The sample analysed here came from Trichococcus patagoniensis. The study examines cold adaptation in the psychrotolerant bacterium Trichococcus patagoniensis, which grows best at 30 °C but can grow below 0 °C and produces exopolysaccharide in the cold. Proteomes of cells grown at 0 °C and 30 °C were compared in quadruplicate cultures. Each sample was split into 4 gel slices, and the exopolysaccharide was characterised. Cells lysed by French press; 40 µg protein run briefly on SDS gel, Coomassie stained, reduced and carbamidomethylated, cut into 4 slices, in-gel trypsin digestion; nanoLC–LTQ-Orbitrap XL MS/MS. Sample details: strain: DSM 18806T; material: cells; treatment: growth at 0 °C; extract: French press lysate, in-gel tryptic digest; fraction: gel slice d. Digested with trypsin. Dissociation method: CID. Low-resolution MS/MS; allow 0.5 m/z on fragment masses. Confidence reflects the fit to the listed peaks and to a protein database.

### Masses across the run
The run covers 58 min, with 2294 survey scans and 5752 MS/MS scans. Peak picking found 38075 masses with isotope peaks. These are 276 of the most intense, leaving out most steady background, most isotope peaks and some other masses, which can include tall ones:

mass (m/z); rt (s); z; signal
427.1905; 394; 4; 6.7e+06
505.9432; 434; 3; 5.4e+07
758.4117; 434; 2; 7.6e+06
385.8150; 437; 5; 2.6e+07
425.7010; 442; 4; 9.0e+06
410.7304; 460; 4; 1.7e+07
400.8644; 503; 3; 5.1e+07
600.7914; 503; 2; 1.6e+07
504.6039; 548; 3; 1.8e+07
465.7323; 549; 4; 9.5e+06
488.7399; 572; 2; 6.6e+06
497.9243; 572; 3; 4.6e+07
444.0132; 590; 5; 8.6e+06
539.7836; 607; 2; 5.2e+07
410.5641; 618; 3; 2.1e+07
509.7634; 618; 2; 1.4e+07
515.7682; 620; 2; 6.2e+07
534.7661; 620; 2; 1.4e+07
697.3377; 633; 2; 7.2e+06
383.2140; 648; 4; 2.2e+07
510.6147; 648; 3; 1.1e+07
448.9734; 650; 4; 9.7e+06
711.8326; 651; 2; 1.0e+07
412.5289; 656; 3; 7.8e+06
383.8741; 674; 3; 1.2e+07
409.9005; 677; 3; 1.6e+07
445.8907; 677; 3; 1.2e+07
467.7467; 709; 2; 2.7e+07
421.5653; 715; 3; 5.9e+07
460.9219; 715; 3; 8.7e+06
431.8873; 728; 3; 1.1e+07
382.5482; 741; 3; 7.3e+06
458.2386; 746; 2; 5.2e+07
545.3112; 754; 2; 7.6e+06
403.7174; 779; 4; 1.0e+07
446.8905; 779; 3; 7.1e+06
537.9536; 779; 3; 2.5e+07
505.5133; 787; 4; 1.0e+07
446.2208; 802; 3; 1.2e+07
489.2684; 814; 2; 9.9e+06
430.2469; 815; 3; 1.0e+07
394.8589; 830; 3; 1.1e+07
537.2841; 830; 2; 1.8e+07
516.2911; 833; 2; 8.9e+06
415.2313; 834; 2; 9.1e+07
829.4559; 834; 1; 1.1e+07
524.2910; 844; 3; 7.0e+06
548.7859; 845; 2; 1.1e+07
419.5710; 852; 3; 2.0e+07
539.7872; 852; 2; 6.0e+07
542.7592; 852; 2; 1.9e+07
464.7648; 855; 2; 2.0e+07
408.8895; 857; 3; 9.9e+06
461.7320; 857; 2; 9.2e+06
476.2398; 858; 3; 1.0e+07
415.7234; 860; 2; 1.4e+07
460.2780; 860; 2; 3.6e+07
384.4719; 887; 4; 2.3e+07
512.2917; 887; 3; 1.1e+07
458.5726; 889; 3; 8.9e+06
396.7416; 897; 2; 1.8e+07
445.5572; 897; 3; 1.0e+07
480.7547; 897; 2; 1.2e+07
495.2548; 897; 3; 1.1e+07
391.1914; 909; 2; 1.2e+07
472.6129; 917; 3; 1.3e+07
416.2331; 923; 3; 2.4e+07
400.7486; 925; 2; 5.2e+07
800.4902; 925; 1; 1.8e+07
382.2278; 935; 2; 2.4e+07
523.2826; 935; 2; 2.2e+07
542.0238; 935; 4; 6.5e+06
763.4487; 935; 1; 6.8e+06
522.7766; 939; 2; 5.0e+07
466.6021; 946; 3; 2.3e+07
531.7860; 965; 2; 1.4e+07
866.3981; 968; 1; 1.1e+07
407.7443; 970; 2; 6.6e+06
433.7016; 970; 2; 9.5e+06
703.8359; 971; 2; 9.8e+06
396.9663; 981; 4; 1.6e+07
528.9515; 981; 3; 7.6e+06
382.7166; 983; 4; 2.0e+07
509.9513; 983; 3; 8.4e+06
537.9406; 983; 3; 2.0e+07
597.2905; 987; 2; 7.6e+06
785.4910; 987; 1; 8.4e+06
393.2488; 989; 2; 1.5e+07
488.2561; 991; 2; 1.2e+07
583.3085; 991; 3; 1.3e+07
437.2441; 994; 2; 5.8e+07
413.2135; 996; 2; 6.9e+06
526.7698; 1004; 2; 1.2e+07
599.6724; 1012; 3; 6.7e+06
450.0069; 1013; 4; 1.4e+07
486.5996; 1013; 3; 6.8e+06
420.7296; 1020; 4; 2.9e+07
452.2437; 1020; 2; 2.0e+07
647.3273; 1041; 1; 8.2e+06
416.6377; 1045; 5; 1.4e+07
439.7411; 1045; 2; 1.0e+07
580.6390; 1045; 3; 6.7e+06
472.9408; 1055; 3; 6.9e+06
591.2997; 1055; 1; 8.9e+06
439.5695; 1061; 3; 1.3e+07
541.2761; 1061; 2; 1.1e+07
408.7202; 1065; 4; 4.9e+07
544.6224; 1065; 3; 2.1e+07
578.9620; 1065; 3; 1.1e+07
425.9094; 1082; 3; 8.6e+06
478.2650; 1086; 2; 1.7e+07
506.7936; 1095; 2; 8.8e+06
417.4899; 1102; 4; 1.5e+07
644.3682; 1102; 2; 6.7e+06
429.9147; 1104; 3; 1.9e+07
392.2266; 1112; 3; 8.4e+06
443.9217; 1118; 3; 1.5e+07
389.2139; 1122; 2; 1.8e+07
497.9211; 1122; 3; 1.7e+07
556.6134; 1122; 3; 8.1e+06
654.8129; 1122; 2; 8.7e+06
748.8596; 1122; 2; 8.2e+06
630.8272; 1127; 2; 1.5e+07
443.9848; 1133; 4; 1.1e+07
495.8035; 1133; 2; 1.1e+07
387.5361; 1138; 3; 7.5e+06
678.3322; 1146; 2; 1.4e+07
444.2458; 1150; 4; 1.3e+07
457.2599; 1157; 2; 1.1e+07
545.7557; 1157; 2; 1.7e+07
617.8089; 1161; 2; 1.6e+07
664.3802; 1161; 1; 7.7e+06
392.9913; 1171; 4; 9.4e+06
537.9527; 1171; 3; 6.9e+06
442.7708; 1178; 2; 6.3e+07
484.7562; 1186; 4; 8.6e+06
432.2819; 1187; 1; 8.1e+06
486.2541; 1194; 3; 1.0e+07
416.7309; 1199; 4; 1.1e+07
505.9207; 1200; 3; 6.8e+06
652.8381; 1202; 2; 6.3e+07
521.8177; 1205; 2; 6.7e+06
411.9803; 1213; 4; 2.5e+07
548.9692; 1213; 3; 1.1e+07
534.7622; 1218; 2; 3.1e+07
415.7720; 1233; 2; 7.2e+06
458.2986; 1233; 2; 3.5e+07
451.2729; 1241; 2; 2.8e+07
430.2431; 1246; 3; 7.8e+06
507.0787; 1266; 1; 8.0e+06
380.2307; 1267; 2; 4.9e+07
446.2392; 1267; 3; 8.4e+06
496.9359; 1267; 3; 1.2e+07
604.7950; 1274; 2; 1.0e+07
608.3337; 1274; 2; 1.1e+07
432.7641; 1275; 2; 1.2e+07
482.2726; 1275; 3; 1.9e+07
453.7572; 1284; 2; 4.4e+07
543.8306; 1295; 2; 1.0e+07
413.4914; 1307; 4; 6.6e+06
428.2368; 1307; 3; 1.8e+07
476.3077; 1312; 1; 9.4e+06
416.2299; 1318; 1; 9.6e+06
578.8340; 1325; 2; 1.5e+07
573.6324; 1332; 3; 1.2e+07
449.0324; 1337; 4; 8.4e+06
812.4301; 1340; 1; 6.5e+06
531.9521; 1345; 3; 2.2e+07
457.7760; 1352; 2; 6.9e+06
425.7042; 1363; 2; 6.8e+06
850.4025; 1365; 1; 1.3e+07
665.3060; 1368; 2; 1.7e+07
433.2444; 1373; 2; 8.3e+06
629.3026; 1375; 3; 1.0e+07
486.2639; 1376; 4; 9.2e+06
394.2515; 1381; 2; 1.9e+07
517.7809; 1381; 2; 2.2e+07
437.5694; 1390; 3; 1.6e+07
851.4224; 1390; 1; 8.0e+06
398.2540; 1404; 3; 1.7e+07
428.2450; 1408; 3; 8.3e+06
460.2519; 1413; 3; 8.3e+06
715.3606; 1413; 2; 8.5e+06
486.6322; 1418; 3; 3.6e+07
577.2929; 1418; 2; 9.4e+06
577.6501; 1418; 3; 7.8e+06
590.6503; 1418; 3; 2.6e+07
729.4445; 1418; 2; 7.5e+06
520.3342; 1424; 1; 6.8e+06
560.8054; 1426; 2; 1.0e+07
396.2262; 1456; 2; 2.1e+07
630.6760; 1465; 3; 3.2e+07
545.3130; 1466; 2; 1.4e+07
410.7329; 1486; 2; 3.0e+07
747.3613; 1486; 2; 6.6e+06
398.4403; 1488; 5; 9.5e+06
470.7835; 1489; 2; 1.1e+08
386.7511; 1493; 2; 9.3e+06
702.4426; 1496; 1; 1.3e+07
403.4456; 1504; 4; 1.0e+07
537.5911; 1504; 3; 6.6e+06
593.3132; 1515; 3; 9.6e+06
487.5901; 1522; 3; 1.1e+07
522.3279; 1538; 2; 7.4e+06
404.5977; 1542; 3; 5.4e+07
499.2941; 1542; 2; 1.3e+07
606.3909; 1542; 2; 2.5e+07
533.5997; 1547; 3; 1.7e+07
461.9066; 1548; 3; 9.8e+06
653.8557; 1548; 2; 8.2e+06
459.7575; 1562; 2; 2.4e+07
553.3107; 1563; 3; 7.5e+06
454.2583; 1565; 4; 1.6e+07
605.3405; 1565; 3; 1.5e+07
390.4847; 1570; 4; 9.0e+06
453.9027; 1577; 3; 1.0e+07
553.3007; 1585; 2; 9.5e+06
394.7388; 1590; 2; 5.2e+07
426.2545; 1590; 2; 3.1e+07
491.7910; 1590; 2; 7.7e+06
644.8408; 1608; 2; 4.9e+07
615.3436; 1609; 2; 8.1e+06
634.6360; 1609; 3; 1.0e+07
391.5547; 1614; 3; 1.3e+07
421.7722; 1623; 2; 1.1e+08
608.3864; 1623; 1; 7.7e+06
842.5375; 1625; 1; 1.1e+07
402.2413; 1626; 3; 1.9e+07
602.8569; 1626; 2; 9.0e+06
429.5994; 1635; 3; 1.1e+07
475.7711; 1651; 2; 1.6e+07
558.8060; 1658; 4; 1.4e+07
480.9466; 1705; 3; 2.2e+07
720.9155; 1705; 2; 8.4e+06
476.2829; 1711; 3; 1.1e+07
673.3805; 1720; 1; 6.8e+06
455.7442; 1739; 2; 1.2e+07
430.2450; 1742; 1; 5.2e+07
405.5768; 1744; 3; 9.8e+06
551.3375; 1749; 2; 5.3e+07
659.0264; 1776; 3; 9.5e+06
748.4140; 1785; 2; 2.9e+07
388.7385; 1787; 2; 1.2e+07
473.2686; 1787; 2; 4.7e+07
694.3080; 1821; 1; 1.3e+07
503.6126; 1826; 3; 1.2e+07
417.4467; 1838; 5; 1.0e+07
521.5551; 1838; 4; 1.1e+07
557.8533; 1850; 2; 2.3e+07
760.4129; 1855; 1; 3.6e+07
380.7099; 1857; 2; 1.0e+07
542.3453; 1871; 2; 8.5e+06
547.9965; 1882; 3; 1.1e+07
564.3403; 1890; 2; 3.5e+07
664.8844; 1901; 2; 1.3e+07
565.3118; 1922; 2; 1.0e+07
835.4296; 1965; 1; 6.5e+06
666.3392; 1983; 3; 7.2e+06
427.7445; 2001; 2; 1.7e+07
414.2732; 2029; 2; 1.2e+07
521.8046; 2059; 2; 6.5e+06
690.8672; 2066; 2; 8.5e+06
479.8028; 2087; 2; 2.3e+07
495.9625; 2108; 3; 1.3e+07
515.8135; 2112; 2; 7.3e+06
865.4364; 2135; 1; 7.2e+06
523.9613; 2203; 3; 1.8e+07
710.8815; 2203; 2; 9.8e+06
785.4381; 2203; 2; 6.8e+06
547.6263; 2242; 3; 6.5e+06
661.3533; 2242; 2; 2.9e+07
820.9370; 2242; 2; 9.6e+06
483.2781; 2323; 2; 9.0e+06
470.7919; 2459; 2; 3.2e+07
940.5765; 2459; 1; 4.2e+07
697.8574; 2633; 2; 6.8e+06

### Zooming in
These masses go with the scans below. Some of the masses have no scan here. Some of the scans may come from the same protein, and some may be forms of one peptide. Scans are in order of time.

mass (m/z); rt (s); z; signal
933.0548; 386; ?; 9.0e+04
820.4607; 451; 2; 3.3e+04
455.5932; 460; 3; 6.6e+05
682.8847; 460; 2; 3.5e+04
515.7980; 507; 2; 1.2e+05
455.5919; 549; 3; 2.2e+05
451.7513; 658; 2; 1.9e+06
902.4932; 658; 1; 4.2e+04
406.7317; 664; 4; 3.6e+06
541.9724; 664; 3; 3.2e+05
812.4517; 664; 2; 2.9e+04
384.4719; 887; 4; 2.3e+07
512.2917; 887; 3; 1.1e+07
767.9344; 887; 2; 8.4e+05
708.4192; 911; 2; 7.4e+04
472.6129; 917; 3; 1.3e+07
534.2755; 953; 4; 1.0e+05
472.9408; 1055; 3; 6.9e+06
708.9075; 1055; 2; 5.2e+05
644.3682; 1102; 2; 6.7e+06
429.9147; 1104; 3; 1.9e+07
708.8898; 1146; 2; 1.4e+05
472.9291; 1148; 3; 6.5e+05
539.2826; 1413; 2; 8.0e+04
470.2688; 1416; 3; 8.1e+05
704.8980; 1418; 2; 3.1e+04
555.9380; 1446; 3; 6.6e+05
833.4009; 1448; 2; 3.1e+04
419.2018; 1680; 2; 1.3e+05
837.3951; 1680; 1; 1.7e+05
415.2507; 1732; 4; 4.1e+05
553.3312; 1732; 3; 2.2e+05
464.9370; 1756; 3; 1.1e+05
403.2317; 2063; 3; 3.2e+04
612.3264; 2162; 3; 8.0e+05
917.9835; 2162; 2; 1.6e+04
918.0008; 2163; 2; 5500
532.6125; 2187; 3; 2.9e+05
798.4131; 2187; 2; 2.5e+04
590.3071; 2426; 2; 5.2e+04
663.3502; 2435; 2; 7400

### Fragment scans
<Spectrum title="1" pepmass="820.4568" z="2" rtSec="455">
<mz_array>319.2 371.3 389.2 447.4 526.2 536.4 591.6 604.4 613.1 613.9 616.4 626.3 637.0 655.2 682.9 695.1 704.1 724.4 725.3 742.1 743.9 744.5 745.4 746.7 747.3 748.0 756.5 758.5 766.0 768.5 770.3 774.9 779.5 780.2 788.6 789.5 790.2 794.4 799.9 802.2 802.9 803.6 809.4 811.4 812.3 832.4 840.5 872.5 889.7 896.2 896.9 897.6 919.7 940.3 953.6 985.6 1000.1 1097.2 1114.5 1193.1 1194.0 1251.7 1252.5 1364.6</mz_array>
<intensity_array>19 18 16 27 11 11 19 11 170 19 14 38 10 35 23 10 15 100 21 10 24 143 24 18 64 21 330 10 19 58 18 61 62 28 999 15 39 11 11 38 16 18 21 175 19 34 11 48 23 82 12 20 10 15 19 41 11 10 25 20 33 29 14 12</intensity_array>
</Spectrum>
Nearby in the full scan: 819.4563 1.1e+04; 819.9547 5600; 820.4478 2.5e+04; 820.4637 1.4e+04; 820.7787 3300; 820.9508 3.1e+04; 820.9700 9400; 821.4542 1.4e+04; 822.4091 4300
Annotated peaks: 447.4 = y4, 744.5 = y7, 872.5 = y8, 985.6 = y9, 1114.5 = y10, 1251.7 = y11, 682.9 = y12^2, 655.2 = b5, 768.5 = b6, 896.2 = b7, 811.4 = parent-H2O^2, 745.4 = y7 iso1, 1252.5 = y11 iso1
Call: M[Oxidation]KLHELKPAEGSRK [almost certain]
Protein: Large ribosomal subunit protein uL15 (rplO, A0A2T5IP64)

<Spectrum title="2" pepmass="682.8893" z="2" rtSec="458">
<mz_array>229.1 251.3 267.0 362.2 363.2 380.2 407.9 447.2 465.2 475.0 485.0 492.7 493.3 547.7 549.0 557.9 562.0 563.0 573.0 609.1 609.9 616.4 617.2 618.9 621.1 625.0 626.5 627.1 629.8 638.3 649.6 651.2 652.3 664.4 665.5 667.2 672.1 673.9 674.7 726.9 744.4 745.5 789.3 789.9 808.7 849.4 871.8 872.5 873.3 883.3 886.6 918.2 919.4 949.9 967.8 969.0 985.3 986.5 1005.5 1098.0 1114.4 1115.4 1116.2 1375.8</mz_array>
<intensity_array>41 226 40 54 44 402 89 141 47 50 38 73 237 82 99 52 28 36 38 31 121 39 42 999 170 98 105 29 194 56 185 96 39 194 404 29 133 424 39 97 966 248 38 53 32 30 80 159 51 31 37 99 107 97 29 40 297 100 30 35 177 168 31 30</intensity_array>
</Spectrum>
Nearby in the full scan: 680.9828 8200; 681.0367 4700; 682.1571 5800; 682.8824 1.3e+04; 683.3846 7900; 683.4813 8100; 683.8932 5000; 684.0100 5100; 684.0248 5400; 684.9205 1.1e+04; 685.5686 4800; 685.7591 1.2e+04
Against scan 1, the neutral mass is about 275.13 Da lighter. Shared peaks include that scan's y4, y7, y8, y9 and y10. Moved by the same mass: that scan's b5 to 380.2 (b3 here), b7 to 621.1 (b5 here).
Annotated peaks: 447.2 = y4, 744.4 = y7, 872.5 = y8, 985.3 = y9, 1114.4 = y10, 557.9 = y10^2, 626.5 = y11^2, 251.3 = b2, 380.2 = b3, 621.1 = b5, 789.3 = b7, 918.2 = b8, 609.9 = b11^2, 549.0 = y10-H2O^2, 362.2 = b3-H2O, 465.2 = a4, 493.3 = b4 or y9^2, 673.9 = parent-H2O^2, 745.5 = y7 iso1, 986.5 = y9 iso1
Call: LHELKPAEGSRK [almost certain]
Protein: Large ribosomal subunit protein uL15 (rplO, A0A2T5IP64)

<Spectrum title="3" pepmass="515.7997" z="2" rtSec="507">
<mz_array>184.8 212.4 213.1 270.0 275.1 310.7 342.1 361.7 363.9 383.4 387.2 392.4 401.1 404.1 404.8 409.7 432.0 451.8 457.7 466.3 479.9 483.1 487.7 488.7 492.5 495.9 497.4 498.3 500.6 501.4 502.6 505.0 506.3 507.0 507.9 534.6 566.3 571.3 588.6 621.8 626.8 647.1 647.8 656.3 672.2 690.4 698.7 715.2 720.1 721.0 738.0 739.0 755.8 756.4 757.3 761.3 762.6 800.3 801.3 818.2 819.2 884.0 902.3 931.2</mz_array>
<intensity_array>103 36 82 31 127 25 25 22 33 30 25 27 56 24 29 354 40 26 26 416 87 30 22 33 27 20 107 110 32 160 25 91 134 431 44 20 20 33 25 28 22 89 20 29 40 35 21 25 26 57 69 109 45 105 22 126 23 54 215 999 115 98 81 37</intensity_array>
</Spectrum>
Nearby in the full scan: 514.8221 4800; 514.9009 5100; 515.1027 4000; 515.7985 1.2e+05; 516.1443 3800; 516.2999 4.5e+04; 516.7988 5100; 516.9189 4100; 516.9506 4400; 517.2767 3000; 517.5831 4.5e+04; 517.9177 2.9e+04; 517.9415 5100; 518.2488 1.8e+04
Annotated peaks: 275.1 = y2, 404.1 = y3, 761.3 = y7, 818.2 = y8, 409.7 = y8^2, 466.3 = y9^2, 213.1 = b2, 270.0 = b3, 756.4 = b8, 387.2 = y3-NH3, 800.3 = y8-H2O, 801.3 = y8-NH3, 507.0 = parent-H2O^2, 757.3 = b8 iso1, 819.2 = y8 iso1
Call: VLGNGSVEKK [highly likely]
Protein: Large ribosomal subunit protein uL15 (rplO, A0A2T5IP64)

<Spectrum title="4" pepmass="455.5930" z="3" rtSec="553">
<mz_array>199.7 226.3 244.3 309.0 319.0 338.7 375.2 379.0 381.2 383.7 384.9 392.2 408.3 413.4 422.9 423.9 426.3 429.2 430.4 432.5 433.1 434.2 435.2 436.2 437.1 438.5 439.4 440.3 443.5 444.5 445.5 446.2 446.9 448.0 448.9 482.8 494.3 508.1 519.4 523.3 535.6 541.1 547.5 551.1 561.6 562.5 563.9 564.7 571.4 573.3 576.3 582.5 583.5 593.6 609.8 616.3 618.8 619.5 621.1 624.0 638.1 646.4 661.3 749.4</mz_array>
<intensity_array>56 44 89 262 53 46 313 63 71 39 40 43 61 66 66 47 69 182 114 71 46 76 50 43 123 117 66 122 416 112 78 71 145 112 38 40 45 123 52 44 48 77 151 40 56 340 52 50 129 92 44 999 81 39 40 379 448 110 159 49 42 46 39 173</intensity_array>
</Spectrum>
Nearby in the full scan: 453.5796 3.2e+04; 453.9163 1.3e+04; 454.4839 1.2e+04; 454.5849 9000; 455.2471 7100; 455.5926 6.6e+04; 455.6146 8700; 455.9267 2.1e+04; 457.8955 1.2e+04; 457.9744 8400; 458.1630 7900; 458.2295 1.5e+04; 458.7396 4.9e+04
Annotated peaks: 319.0 = y3, 616.3 = y6, 309.0 = y6^2, 429.2 = y8^2, 562.5 = y10^2, 618.8 = y11^2, 379.0 = b3, 508.1 = b4, 621.1 = b5, 749.4 = b6, 375.2 = b6^2 or y10^3
Call: KLHELKPAEGSR [almost certain]
Protein: Large ribosomal subunit protein uL15 (rplO, A0A2T5IP64)

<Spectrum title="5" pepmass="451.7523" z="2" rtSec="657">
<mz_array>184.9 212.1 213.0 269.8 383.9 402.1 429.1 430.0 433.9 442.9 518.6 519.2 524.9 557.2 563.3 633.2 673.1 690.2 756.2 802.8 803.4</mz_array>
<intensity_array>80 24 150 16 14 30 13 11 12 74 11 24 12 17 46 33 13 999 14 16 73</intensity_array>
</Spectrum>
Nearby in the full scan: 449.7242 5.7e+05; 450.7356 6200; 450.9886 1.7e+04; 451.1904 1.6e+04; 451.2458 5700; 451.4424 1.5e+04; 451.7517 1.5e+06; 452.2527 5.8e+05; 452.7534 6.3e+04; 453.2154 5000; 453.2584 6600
Compared with scan 3, this peptide measures about 128.09 Da lighter. Shared peaks include scan 3's b2 and b8. Moved by the same mass, divided by the ion's charge: scan 3's y7 to 633.2 (y6 here), y8 to 690.2 (y7 here), y9^2 to 402.1 (y8^2 here).
Annotated peaks: 519.2 = y5, 633.2 = y6, 690.2 = y7, 803.4 = y8, 402.1 = y8^2, 213.0 = b2, 756.2 = b8, 184.9 = a2, 442.9 = parent-H2O^2
Call: VLGNGSVEK [almost certain]
Protein: Large ribosomal subunit protein uL15 (rplO, A0A2T5IP64)

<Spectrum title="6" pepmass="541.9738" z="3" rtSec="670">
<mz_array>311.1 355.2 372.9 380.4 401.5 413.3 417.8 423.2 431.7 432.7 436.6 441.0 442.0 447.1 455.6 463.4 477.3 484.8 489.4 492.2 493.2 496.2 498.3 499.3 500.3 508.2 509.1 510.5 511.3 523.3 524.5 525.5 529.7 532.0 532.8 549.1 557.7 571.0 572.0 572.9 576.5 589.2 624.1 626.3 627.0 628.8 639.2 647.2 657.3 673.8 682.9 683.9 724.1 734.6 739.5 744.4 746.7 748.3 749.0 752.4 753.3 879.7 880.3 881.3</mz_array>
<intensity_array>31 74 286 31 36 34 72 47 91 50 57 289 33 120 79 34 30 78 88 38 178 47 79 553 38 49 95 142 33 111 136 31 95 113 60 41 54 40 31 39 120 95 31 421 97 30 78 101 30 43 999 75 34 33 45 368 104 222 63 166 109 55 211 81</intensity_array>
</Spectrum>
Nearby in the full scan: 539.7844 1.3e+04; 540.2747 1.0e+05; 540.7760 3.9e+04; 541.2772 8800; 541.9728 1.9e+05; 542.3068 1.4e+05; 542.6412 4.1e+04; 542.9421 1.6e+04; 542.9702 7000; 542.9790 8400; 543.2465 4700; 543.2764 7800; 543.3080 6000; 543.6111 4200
Compared with scan 1, this peptide measures about 16.00 Da lighter. Shared peaks include scan 1's y4, y7 and y12^2. Shifted by that mass: that scan's b5 to 639.2, b6 to 752.4, b7 to 880.3.
Annotated peaks: 447.1 = y4, 576.5 = y5, 647.2 = y6, 744.4 = y7, 372.9 = y7^2, 557.7 = y10^2, 626.3 = y11^2, 682.9 = y12^2, 746.7 = y13^2, 639.2 = b5, 752.4 = b6, 880.3 = b7, 441.0 = b7^2, 489.4 = b8^2, 589.2 = b10^2, 431.7 = b7-H2O^2, 493.2 = y9^2 or b4-NH3, 881.3 = b7 iso1
Call: MKLHELKPAEGSRK [almost certain]
Protein: Large ribosomal subunit protein uL15 (rplO, A0A2T5IP64)

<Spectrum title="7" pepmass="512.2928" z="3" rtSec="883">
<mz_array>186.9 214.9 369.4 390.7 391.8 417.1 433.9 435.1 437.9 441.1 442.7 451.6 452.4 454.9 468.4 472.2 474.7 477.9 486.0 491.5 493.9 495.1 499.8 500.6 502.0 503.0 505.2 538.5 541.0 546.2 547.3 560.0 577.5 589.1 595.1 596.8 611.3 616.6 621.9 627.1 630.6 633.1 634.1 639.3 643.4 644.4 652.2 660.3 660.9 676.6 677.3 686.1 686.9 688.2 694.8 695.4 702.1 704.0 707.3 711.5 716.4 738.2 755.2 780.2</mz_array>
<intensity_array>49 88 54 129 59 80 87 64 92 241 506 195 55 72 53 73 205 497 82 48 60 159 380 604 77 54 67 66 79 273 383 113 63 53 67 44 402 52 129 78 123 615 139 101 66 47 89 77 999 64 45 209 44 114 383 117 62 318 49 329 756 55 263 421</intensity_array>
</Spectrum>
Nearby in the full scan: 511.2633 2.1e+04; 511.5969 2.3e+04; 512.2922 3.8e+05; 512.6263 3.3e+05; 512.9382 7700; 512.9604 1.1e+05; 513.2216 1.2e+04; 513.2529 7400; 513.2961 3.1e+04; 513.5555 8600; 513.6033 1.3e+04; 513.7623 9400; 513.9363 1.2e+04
Annotated peaks: 417.1 = y4, 546.2 = y5, 633.1 = y6, 780.2 = y7, 390.7 = y7^2, 547.3 = y10^2, 611.3 = y11^2, 660.9 = y12^2, 441.1 = y12^3, 711.5 = y13^2, 474.7 = y13^3, 214.9 = b2, 627.1 = b6, 755.2 = b7, 451.6 = b8^2, 560.0 = b10^2, 630.6 = b12^2, 694.8 = b13^2, 442.7 = b8-H2O^2, 621.9 = b12-H2O^2, 495.1 = b9^2 or b5-H2O, 634.1 = y6 iso1
Call: LTVKANKFSEAAQK [almost certain]
Protein: Large ribosomal subunit protein uL15 (rplO, A0A2T5IP64)

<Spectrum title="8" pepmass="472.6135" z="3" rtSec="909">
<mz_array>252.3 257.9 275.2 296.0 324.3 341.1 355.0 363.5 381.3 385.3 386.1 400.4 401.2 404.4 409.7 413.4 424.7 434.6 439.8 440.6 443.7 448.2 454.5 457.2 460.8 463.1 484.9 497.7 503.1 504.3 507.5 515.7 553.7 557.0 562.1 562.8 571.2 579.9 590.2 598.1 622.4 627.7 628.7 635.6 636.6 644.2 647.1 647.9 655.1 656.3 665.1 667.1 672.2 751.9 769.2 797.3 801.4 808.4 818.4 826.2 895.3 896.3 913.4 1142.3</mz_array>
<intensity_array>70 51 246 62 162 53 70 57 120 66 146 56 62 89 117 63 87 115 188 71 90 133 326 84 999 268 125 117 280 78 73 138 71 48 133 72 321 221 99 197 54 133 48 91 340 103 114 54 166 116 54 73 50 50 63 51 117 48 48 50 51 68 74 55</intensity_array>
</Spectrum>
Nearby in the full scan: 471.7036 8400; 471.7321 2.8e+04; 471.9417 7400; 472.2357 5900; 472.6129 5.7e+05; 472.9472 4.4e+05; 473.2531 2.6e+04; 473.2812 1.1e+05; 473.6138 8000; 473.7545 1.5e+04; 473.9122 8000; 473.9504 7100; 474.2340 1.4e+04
Against scan 3, this peptide measures about 385.23 Da heavier. Shared peaks include that scan's y2 and y8^2. Moved by the same mass: that scan's b2 to 598.1 (b6 here), b3 to 655.1 (b7 here).
Annotated peaks: 275.2 = y2, 503.1 = y4, 590.2 = y5, 647.1 = y6, 324.3 = y6^2, 381.3 = y7^2, 409.7 = y8^2, 515.7 = y10^2, 579.9 = y11^2, 636.6 = y12^2, 424.7 = y12^3, 443.7 = y13^3, 386.1 = b4, 598.1 = b6, 655.1 = b7, 769.2 = b8, 385.3 = b8^2, 826.2 = b9, 571.2 = b12^2, 635.6 = b13^2, 808.4 = b9-H2O, 895.3 = b10-H2O, 896.3 = b10-NH3, 448.2 = b10-H2O^2, 497.7 = b11-H2O^2, 562.1 = b12-H2O^2, 457.2 = b10^2 or y9-H2O^2, 504.3 = y4 iso1
Call: SGIKVLGNGSVEKK [almost certain]
Protein: Large ribosomal subunit protein uL15 (rplO, A0A2T5IP64)

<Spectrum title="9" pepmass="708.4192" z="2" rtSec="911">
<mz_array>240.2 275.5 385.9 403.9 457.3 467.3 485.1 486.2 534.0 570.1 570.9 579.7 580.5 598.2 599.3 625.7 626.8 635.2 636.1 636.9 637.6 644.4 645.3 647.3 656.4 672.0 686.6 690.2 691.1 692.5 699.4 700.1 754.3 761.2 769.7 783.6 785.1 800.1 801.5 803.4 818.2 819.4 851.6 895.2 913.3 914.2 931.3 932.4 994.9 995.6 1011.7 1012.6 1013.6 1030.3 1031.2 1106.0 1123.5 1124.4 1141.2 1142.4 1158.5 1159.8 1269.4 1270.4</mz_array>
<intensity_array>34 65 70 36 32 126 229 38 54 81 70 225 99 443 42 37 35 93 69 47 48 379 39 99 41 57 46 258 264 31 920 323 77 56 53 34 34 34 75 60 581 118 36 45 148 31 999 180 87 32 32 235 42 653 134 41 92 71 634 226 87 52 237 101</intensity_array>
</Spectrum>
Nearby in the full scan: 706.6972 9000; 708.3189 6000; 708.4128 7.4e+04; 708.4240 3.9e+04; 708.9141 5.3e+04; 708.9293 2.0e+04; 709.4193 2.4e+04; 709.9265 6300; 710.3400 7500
Same neutral mass as scan 8, in a different charge state and at about the same time. Shared peaks include scan 8's b6, b13^2, y6 and y11^2.
Annotated peaks: 647.3 = y6, 761.2 = y7, 818.2 = y8, 931.3 = y9, 1030.3 = y10, 1158.5 = y11, 579.7 = y11^2, 485.1 = b5, 598.2 = b6, 913.3 = b10, 1269.4 = b13, 635.2 = b13^2, 895.2 = b10-H2O, 1123.5 = b12-H2O, 699.4 = parent-H2O^2, 486.2 = b5 iso1, 599.3 = b6 iso1, 819.4 = y8 iso1, 932.4 = y9 iso1, 1031.2 = y10 iso1, 1270.4 = b13 iso1
Call: SGIKVLGNGSVEKK [almost certain]
Protein: Large ribosomal subunit protein uL15 (rplO, A0A2T5IP64)

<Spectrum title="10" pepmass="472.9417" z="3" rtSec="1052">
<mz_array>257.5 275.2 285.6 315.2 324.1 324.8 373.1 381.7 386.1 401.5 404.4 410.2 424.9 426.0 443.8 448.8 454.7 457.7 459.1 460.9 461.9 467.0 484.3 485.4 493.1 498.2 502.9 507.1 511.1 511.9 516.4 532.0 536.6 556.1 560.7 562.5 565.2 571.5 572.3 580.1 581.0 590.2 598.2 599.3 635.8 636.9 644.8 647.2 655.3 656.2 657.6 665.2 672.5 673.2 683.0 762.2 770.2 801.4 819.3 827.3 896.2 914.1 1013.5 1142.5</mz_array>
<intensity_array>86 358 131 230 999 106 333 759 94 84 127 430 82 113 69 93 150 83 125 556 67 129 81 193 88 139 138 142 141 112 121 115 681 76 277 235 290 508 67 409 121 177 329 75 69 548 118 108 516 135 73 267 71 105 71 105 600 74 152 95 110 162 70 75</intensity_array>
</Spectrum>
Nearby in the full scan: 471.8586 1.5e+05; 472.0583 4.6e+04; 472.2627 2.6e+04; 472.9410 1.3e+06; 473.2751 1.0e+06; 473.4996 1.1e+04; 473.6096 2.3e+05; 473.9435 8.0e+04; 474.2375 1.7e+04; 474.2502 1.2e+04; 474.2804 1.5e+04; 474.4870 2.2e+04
Compared with scan 9, this peptide measures about 0.98 Da heavier. Shared peaks include scan 9's b6, y6 and y11^2.
Annotated peaks: 275.2 = y2, 404.4 = y3, 590.2 = y5, 647.2 = y6, 324.1 = y6^2, 762.2 = y7, 381.7 = y7^2, 819.3 = y8, 410.2 = y8^2, 516.4 = y10^2, 580.1 = y11^2, 636.9 = y12^2, 665.2 = y13^2, 598.2 = b6, 655.3 = b7, 770.2 = b8, 827.3 = b9, 1013.5 = b11, 1142.5 = b12, 571.5 = b12^2, 635.8 = b13^2, 801.4 = y8-H2O, 448.8 = b10-H2O^2, 498.2 = b11-H2O^2, 457.7 = b10^2 or y9-H2O^2, 507.1 = b11^2 or y10-H2O^2, 599.3 = b6 iso1, 656.2 = b7 iso1
Call: SGIKVLGN[Deamidated]GSVEKK [almost certain]
Protein: Large ribosomal subunit protein uL15 (rplO, A0A2T5IP64)

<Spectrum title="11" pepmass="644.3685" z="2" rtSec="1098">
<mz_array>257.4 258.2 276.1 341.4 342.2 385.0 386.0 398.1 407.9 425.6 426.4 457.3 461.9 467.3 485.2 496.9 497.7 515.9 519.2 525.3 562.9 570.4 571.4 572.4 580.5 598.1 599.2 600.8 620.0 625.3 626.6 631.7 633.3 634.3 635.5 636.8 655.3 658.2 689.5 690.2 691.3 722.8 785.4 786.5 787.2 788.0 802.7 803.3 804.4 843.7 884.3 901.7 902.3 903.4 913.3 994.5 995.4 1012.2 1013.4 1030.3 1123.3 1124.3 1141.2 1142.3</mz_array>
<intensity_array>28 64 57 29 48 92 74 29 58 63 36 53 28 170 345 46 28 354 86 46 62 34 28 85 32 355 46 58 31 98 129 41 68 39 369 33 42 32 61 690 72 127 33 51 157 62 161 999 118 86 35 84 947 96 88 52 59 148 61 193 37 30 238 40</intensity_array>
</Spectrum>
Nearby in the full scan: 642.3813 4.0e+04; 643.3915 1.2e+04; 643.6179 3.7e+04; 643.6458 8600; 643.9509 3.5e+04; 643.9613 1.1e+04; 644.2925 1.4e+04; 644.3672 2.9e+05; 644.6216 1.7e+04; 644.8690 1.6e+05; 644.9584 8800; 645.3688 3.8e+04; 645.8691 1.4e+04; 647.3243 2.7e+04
Against scan 8, this peptide measures about 128.10 Da lighter. The peaks in common include scan 8's b6, b7 and b8^2. Shifted by that mass, divided by the ion's charge: that scan's y6 to 519.2 (y5 here), y11^2 to 515.9 (y10^2 here), y12^2 to 572.4 (y11^2 here).
Annotated peaks: 276.1 = y2, 519.2 = y5, 633.3 = y6, 690.2 = y7, 803.3 = y8, 902.3 = y9, 1030.3 = y10, 515.9 = y10^2, 572.4 = y11^2, 600.8 = y12^2, 485.2 = b5, 598.1 = b6, 655.3 = b7, 385.0 = b8^2, 913.3 = b10, 1012.2 = b11, 1141.2 = b12, 884.3 = y9-H2O, 467.3 = b5-H2O, 994.5 = b11-H2O, 995.4 = b11-NH3, 1123.3 = b12-H2O, 635.5 = parent-H2O^2, 599.2 = b6 iso1, 691.3 = y7 iso1, 804.4 = y8 iso1, 903.4 = y9 iso1, 1142.3 = b12 iso1
Call: SGIKVLGNGSVEK [almost certain]
Protein: Large ribosomal subunit protein uL15 (rplO, A0A2T5IP64)

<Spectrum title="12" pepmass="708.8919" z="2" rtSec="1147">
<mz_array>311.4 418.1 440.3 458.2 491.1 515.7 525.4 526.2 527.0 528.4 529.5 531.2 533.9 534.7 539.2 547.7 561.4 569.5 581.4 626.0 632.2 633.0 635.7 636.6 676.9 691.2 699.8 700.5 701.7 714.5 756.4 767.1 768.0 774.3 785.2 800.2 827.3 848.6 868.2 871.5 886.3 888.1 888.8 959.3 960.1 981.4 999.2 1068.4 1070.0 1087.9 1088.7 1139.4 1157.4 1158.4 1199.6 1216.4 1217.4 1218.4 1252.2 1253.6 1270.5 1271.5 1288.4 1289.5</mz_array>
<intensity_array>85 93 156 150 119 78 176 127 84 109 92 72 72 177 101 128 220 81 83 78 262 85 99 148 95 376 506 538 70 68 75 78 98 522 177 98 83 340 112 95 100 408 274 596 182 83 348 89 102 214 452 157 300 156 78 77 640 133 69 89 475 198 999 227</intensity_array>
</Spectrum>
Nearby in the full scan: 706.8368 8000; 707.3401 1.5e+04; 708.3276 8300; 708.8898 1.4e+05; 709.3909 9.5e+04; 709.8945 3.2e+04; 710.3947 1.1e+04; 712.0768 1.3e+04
Annotated peaks: 418.1 = y4, 531.2 = y5, 632.2 = y6, 774.3 = y8, 888.1 = y9, 959.3 = y10, 1088.7 = y11, 1217.4 = y12, 1288.4 = y13, 458.2 = b4, 785.2 = b8, 886.3 = b9, 999.2 = b10, 1157.4 = b12, 1270.5 = b13, 756.4 = y8-H2O, 1199.6 = y12-H2O, 626.0 = b6-NH3, 767.1 = b8-H2O, 868.2 = b9-H2O, 981.4 = b10-H2O, 1068.4 = b11-H2O, 1139.4 = b12-H2O, 635.7 = b13^2 or y13-H2O^2, 699.8 = parent-H2O^2, 633.0 = y6 iso1, 960.1 = y10 iso1, 1158.4 = b12 iso1, 1218.4 = y12 iso1, 1271.5 = b13 iso1, 1289.5 = y13 iso1
Call: KAEEANAATISALK [almost certain]
Protein: Large ribosomal subunit protein bL9 (rplI, A0A2T5III4)

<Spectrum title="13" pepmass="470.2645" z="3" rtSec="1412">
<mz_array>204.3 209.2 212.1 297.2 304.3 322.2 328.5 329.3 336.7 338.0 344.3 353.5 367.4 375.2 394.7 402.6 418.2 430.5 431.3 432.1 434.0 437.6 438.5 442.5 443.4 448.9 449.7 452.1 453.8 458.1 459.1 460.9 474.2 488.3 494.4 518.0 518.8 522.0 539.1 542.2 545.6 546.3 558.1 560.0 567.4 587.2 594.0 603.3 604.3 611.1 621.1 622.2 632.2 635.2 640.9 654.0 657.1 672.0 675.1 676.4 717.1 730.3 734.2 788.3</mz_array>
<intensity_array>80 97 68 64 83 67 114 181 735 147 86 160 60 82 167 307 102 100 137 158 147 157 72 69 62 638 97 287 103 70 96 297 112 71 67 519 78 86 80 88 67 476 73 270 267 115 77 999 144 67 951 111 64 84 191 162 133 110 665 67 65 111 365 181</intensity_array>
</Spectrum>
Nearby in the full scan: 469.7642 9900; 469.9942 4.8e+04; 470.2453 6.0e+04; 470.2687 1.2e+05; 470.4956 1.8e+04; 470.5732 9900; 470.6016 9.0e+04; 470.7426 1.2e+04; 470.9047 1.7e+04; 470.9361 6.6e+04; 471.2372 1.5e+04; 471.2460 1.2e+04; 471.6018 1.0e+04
Annotated peaks: 431.3 = y4, 546.3 = y5, 675.1 = y6, 338.0 = y6^2, 788.3 = y7, 394.7 = y7^2, 518.0 = y9^2, 567.4 = y10^2, 375.2 = b3, 474.2 = b4, 621.1 = b5, 734.2 = b6, 432.1 = b7^2, 539.1 = b9^2, 603.3 = b10^2, 402.6 = b10^3, 622.2 = b5 iso1
Call: M[Oxidation]KVVFLEDVKGK [highly likely]
Protein: Large ribosomal subunit protein bL9 (rplI, A0A2T5III4)

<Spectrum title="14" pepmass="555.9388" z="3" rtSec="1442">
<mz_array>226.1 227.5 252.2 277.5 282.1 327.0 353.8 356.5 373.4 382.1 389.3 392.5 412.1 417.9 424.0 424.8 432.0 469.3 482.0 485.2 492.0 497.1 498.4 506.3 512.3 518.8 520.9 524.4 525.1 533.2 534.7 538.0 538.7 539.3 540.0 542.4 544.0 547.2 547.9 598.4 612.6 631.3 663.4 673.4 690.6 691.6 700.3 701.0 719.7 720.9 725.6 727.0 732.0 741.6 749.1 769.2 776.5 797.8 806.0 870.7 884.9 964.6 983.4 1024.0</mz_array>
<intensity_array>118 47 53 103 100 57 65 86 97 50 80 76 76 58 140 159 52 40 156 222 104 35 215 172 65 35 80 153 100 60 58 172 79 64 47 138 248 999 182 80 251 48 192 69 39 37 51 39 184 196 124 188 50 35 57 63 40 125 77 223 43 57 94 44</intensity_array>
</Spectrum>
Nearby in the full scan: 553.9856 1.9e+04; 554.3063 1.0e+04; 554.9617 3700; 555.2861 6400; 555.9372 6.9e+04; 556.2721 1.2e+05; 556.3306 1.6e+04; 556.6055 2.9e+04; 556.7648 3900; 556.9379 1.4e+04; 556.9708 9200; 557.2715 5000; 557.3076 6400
Annotated peaks: 492.0 = y7^2, 612.6 = y9^2, 663.4 = y10^2, 719.7 = y11^2, 538.0 = b9^2, 547.2 = y8-H2O^2
Call: LNITLEC[Carbamidomethyl]TEC[Carbamidomethyl]KER [almost certain]
Protein: Large ribosomal subunit protein bL33 (rpmG, A0A2T5ILD9)

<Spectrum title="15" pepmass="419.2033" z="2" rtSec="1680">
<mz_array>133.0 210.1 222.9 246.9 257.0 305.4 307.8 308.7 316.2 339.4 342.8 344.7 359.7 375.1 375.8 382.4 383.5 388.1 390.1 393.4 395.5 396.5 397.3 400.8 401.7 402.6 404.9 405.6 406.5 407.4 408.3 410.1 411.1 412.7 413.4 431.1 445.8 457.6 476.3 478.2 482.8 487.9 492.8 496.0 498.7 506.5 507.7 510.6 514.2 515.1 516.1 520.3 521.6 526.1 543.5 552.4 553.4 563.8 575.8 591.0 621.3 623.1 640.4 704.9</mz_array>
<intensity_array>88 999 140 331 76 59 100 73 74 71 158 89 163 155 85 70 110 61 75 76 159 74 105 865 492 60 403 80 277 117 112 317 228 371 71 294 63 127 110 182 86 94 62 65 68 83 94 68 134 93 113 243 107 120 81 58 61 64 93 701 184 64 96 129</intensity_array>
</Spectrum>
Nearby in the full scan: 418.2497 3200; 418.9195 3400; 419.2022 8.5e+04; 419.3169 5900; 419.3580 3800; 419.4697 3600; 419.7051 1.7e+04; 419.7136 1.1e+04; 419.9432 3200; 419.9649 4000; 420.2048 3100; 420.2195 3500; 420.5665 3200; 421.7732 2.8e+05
Annotated peaks: 133.0 = y1, 246.9 = y2, 431.1 = y4, 478.2 = b5, 591.0 = b6, 410.1 = parent-H2O^2
Call: AFGMAINN [highly likely]
Protein: ATP phosphoribosyltransferase regulatory subunit (C8U37_12037, A0A2T5IDA1)

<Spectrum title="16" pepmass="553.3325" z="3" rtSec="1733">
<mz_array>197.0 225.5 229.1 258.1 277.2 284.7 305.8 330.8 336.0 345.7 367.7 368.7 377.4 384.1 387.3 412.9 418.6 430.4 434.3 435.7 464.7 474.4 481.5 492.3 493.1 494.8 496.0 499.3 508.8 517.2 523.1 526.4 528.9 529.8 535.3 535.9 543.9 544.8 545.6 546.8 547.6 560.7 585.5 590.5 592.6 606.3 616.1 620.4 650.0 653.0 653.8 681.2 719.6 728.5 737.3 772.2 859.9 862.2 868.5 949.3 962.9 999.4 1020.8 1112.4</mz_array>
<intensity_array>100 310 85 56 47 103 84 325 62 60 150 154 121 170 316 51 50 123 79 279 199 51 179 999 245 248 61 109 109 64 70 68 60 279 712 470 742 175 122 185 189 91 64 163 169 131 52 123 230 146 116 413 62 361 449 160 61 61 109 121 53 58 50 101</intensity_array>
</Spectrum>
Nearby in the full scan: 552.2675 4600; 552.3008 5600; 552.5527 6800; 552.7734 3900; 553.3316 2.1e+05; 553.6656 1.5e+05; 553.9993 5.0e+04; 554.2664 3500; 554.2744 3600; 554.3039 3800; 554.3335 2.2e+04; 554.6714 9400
Annotated peaks: 430.4 = y8^2, 494.8 = y9^2, 368.7 = y10^3, 681.2 = y12^2, 737.3 = y13^2, 492.3 = y13^3, 529.8 = y14^3, 999.4 = b9, 728.5 = y13-H2O^2, 868.5 = b8-H2O, 547.6 = parent-H2O^3
Call: ALLEKDESIIKLSAK [almost certain]
Protein: Large ribosomal subunit protein bL9 (rplI, A0A2T5III4)

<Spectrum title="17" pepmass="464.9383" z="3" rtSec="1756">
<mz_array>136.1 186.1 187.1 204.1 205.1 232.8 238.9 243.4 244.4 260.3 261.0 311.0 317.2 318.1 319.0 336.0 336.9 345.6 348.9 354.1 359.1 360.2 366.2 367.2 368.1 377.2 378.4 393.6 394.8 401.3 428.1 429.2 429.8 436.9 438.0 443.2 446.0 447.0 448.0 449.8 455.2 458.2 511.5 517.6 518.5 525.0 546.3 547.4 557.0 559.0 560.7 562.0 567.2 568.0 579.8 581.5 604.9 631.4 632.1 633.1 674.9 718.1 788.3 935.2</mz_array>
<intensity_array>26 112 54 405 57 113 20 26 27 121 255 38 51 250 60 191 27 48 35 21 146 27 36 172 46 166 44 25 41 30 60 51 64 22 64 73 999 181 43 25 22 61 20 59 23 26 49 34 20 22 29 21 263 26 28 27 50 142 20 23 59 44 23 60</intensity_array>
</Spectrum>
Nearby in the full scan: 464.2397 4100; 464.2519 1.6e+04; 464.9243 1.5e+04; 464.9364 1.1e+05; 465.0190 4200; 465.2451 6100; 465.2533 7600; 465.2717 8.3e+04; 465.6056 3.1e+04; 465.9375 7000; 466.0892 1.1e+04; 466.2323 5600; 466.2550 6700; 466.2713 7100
Compared with scan 13, this peptide measures about 15.98 Da lighter. The peaks in common include scan 13's y5, y7, y7^2 and y10^2. Shifted by that mass: scan 13's b3 to 359.1, b4 to 458.2.
Annotated peaks: 204.1 = y2, 546.3 = y5, 788.3 = y7, 394.8 = y7^2, 567.2 = y10^2, 631.4 = y11^2, 359.1 = b3, 458.2 = b4, 186.1 = y2-H2O, 360.2 = b3 iso1
Call: MKVVFLEDVKGK [almost certain]
Protein: Large ribosomal subunit protein bL9 (rplI, A0A2T5III4)

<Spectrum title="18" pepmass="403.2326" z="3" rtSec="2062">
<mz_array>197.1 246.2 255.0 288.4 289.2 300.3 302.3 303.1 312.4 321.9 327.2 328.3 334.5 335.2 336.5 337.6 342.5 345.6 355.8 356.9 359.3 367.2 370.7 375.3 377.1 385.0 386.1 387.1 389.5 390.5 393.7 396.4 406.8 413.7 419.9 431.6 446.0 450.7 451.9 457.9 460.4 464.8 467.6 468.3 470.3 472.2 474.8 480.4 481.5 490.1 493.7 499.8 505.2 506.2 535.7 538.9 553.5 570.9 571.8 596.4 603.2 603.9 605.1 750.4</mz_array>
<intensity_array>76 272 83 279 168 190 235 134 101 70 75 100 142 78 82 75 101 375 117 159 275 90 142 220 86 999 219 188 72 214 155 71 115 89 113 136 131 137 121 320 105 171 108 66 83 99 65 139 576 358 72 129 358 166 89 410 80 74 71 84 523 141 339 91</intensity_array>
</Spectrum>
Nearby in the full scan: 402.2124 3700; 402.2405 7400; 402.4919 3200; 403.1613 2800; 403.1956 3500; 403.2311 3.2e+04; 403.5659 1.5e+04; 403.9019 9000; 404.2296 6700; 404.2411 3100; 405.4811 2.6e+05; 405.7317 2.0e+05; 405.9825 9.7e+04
Relative to scan 17, the neutral mass is about 185.12 Da lighter. The peaks in common include scan 17's b4. Shifted by that mass, divided by the ion's charge: that scan's y7 to 603.2 (y5 here), y7^2 to 302.3 (y5^2 here), y10^2 to 474.8 (y8^2 here), y11^2 to 538.9 (y9^2 here).
Annotated peaks: 246.2 = y2, 490.1 = y4, 603.2 = y5, 302.3 = y5^2, 750.4 = y6, 474.8 = y8^2, 538.9 = y9^2, 457.9 = b4, 605.1 = b5, 481.5 = b8^2
Call: MKVVFLEDVK [almost certain]
Protein: Large ribosomal subunit protein bL9 (rplI, A0A2T5III4)

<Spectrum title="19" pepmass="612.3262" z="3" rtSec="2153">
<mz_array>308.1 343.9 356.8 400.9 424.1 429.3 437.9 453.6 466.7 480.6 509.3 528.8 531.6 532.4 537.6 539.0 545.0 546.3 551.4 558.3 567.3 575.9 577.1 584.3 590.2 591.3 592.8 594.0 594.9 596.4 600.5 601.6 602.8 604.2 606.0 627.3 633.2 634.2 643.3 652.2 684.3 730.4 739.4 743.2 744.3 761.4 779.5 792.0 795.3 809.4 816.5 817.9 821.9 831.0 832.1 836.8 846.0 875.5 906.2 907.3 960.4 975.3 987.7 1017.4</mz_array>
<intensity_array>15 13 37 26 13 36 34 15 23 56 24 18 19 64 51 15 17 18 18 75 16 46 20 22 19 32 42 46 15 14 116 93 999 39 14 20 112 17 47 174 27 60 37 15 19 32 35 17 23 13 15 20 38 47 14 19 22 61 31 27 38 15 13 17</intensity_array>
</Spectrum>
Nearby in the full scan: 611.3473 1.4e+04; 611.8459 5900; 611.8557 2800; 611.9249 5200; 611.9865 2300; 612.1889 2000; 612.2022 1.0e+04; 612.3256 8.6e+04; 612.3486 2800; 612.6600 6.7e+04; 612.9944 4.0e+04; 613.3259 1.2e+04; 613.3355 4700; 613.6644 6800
Annotated peaks: 532.4 = y4, 633.2 = y5, 761.4 = y6, 875.5 = y8, 739.4 = y13^2, 846.0 = y16^2, 684.3 = b8, 960.4 = b10, 509.3 = b11^2, 652.2 = b14^2, 831.0 = b17^2, 634.2 = y5 iso1
Call: SGGGVRLGFEGGQTPLFR [almost certain]
Protein: Large ribosomal subunit protein uL15 (rplO, A0A2T5IP64)

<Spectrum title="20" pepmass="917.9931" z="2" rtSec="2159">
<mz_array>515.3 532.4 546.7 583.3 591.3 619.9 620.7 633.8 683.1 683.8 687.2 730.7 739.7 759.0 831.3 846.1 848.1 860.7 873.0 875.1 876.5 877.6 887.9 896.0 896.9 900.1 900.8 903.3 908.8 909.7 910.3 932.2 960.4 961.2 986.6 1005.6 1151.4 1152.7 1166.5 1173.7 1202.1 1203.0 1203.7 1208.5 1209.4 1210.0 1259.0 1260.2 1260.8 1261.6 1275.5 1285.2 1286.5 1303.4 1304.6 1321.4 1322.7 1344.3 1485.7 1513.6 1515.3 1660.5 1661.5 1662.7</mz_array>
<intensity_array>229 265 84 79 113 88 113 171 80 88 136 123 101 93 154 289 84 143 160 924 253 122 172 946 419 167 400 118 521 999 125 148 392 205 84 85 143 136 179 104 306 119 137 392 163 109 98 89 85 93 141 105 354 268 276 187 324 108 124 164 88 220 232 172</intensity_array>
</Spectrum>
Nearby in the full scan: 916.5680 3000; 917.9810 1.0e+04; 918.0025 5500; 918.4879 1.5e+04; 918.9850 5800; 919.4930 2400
The same neutral mass as scan 19, in a different charge state and at about the same time. Shared peaks include that scan's b10, y4 and y8.
Annotated peaks: 532.4 = y4, 875.1 = y8, 1151.4 = y10, 1208.5 = y11, 1321.4 = y12, 831.3 = b9, 960.4 = b10, 1202.1 = b13, 1303.4 = b14, 1513.6 = b16, 1660.5 = b17, 1304.6 = y12-NH3, 1286.5 = b14-NH3, 908.8 = parent-H2O^2, 909.7 = parent-NH3^2, 1203.0 = b13 iso1, 1209.4 = y11 iso1, 1661.5 = b17 iso1
Call: SGGGVRLGFEGGQTPLFR [highly likely]
Protein: Large ribosomal subunit protein uL15 (rplO, A0A2T5IP64)

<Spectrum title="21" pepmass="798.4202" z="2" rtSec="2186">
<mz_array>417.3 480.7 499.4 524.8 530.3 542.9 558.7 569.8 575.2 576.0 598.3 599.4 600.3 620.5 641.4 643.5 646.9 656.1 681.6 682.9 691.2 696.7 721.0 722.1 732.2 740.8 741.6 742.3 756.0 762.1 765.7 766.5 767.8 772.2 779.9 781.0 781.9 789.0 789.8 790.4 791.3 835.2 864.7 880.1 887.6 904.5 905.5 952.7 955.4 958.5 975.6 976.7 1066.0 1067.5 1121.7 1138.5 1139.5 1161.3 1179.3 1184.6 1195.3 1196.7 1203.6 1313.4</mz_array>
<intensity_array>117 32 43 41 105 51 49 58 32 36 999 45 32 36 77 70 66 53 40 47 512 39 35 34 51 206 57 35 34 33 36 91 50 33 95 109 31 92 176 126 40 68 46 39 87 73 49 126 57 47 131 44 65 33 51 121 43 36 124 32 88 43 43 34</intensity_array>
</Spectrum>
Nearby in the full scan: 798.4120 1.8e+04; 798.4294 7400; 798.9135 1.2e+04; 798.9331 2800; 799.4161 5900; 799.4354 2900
Annotated peaks: 417.3 = y3, 530.3 = y4, 643.5 = y5, 790.4 = y6, 904.5 = y7, 975.6 = y8, 1138.5 = y9, 1195.3 = y10, 598.3 = y10^2, 691.2 = y12^2, 740.8 = y13^2, 1179.3 = b11, 958.5 = y8-NH3, 791.3 = y6 iso1, 905.5 = y7 iso1, 976.7 = y8 iso1, 1139.5 = y9 iso1
Call: DVADGYANFLIKNR [almost certain]
Protein: Large ribosomal subunit protein bL9 (rplI, A0A2T5III4)

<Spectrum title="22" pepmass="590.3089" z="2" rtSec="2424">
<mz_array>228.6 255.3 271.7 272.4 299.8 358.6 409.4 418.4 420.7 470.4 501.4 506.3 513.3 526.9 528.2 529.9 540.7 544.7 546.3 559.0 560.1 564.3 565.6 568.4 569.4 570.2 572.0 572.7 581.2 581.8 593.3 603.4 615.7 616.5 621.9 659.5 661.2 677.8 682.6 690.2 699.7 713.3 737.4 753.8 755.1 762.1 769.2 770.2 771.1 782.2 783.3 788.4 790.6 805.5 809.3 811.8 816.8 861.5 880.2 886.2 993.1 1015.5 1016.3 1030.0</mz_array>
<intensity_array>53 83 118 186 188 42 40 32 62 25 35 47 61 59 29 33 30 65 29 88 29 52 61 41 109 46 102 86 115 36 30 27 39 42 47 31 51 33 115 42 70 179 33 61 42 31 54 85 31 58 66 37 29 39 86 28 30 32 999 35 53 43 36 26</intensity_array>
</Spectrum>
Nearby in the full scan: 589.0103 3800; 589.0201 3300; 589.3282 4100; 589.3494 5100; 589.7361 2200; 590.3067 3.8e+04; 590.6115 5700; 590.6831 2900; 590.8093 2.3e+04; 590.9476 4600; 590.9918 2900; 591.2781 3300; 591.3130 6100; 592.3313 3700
Annotated peaks: 809.3 = y7, 880.2 = y8, 299.8 = b2, 886.2 = b8, 690.2 = y6-H2O, 271.7 = a2, 559.0 = a5, 581.2 = parent-H2O^2
Call: WIATDLADFK [almost certain]
Protein: Uncharacterized protein (C8U37_106103, A0A2T5IMC7)

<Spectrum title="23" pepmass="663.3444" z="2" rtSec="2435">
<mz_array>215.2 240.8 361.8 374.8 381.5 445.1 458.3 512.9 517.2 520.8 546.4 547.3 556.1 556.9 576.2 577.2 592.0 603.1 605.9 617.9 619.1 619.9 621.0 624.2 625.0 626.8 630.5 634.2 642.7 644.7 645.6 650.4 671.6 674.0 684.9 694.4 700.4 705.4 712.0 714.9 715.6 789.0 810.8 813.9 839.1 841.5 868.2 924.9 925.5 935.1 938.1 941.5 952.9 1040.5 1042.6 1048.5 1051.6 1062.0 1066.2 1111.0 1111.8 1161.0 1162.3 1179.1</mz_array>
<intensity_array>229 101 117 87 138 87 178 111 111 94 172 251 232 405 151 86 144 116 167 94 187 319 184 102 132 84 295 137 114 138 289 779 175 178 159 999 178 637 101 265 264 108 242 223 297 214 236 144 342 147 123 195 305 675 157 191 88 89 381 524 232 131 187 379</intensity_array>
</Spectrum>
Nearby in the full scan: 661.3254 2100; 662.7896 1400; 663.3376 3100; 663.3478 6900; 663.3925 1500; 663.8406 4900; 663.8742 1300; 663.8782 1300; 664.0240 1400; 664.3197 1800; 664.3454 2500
Against scan 21, the neutral mass is about 270.15 Da lighter. Moved by the same mass, divided by the ion's charge: scan 21's y7 to 634.2 (y5 here), y8 to 705.4 (y6 here), y10 to 925.5 (y8 here), y13^2 to 605.9 (y11^2 here).
Annotated peaks: 634.2 = y5, 705.4 = y6, 925.5 = y8, 1040.5 = y9, 520.8 = y9^2, 605.9 = y11^2, 215.2 = b2, 458.3 = b5, 1066.2 = b10, 603.1 = b6-H2O, 1048.5 = b10-H2O
Call: DVADGYANFLIK [almost certain]
Protein: Large ribosomal subunit protein bL9 (rplI, A0A2T5III4)

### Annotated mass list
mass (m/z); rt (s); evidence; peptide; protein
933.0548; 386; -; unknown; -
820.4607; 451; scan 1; M[Oxidation]KLHELKPAEGSRK; rplO
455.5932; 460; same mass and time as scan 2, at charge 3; LHELKPAEGSRK; rplO
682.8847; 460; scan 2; LHELKPAEGSRK; rplO
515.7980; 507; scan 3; VLGNGSVEKK; rplO
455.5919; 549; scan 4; KLHELKPAEGSR; rplO
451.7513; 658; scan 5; VLGNGSVEK; rplO
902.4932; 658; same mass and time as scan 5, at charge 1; VLGNGSVEK; rplO
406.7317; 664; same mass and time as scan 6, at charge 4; MKLHELKPAEGSRK; rplO
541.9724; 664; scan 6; MKLHELKPAEGSRK; rplO
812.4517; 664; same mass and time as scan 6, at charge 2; MKLHELKPAEGSRK; rplO
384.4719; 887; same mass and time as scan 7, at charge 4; LTVKANKFSEAAQK; rplO
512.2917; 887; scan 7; LTVKANKFSEAAQK; rplO
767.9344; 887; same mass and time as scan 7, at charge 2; LTVKANKFSEAAQK; rplO
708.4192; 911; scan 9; SGIKVLGNGSVEKK; rplO
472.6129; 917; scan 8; SGIKVLGNGSVEKK; rplO
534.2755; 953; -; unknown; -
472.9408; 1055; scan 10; SGIKVLGN[Deamidated]GSVEKK; rplO
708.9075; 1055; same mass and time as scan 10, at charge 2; SGIKVLGN[Deamidated]GSVEKK; rplO
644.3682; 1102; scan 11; SGIKVLGNGSVEK; rplO
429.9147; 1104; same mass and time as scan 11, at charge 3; SGIKVLGNGSVEK; rplO
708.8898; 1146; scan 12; KAEEANAATISALK; rplI
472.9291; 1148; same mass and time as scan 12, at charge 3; KAEEANAATISALK; rplI
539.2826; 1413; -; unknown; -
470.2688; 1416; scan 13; M[Oxidation]KVVFLEDVKGK; rplI
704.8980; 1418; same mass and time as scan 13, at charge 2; M[Oxidation]KVVFLEDVKGK; rplI
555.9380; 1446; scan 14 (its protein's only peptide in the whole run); LNITLEC[Carbamidomethyl]TEC[Carbamidomethyl]KER; rpmG (rests on one peptide)
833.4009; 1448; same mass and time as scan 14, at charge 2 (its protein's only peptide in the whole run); LNITLEC[Carbamidomethyl]TEC[Carbamidomethyl]KER; rpmG (rests on one peptide)
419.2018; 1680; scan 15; AFGMAINN; ATP phosphoribosyltransferase regulatory subunit (A0A2T5IDA1)
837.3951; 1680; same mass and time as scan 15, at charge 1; AFGMAINN; ATP phosphoribosyltransferase regulatory subunit (A0A2T5IDA1)
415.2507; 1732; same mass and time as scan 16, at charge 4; ALLEKDESIIKLSAK; rplI
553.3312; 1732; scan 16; ALLEKDESIIKLSAK; rplI
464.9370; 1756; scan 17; MKVVFLEDVKGK; rplI
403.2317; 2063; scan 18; MKVVFLEDVK; rplI
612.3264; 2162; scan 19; SGGGVRLGFEGGQTPLFR; rplO
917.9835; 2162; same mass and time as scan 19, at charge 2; SGGGVRLGFEGGQTPLFR; rplO
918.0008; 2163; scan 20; SGGGVRLGFEGGQTPLFR; rplO
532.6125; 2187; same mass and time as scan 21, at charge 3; DVADGYANFLIKNR; rplI
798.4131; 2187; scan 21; DVADGYANFLIKNR; rplI
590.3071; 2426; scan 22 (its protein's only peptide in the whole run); WIATDLADFK; Uncharacterized protein (A0A2T5IMC7) (rests on one peptide)
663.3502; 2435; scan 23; DVADGYANFLIK; rplI

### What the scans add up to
- Scans 1, 2, 3, 4, 5, 6, 7, 8, 9, 10, 11, 19 and 20: 9 peptides of Large ribosomal subunit protein uL15 (rplO, A0A2T5IP64). These scans cover residues 1-14, 42-59 and 107-134 of its 146 residues.
- Scans 12, 13, 16, 17, 18, 21 and 23: 6 peptides of Large ribosomal subunit protein bL9 (rplI, A0A2T5III4). These scans cover residues 1-12, 20-47 and 69-83 of its 149 residues.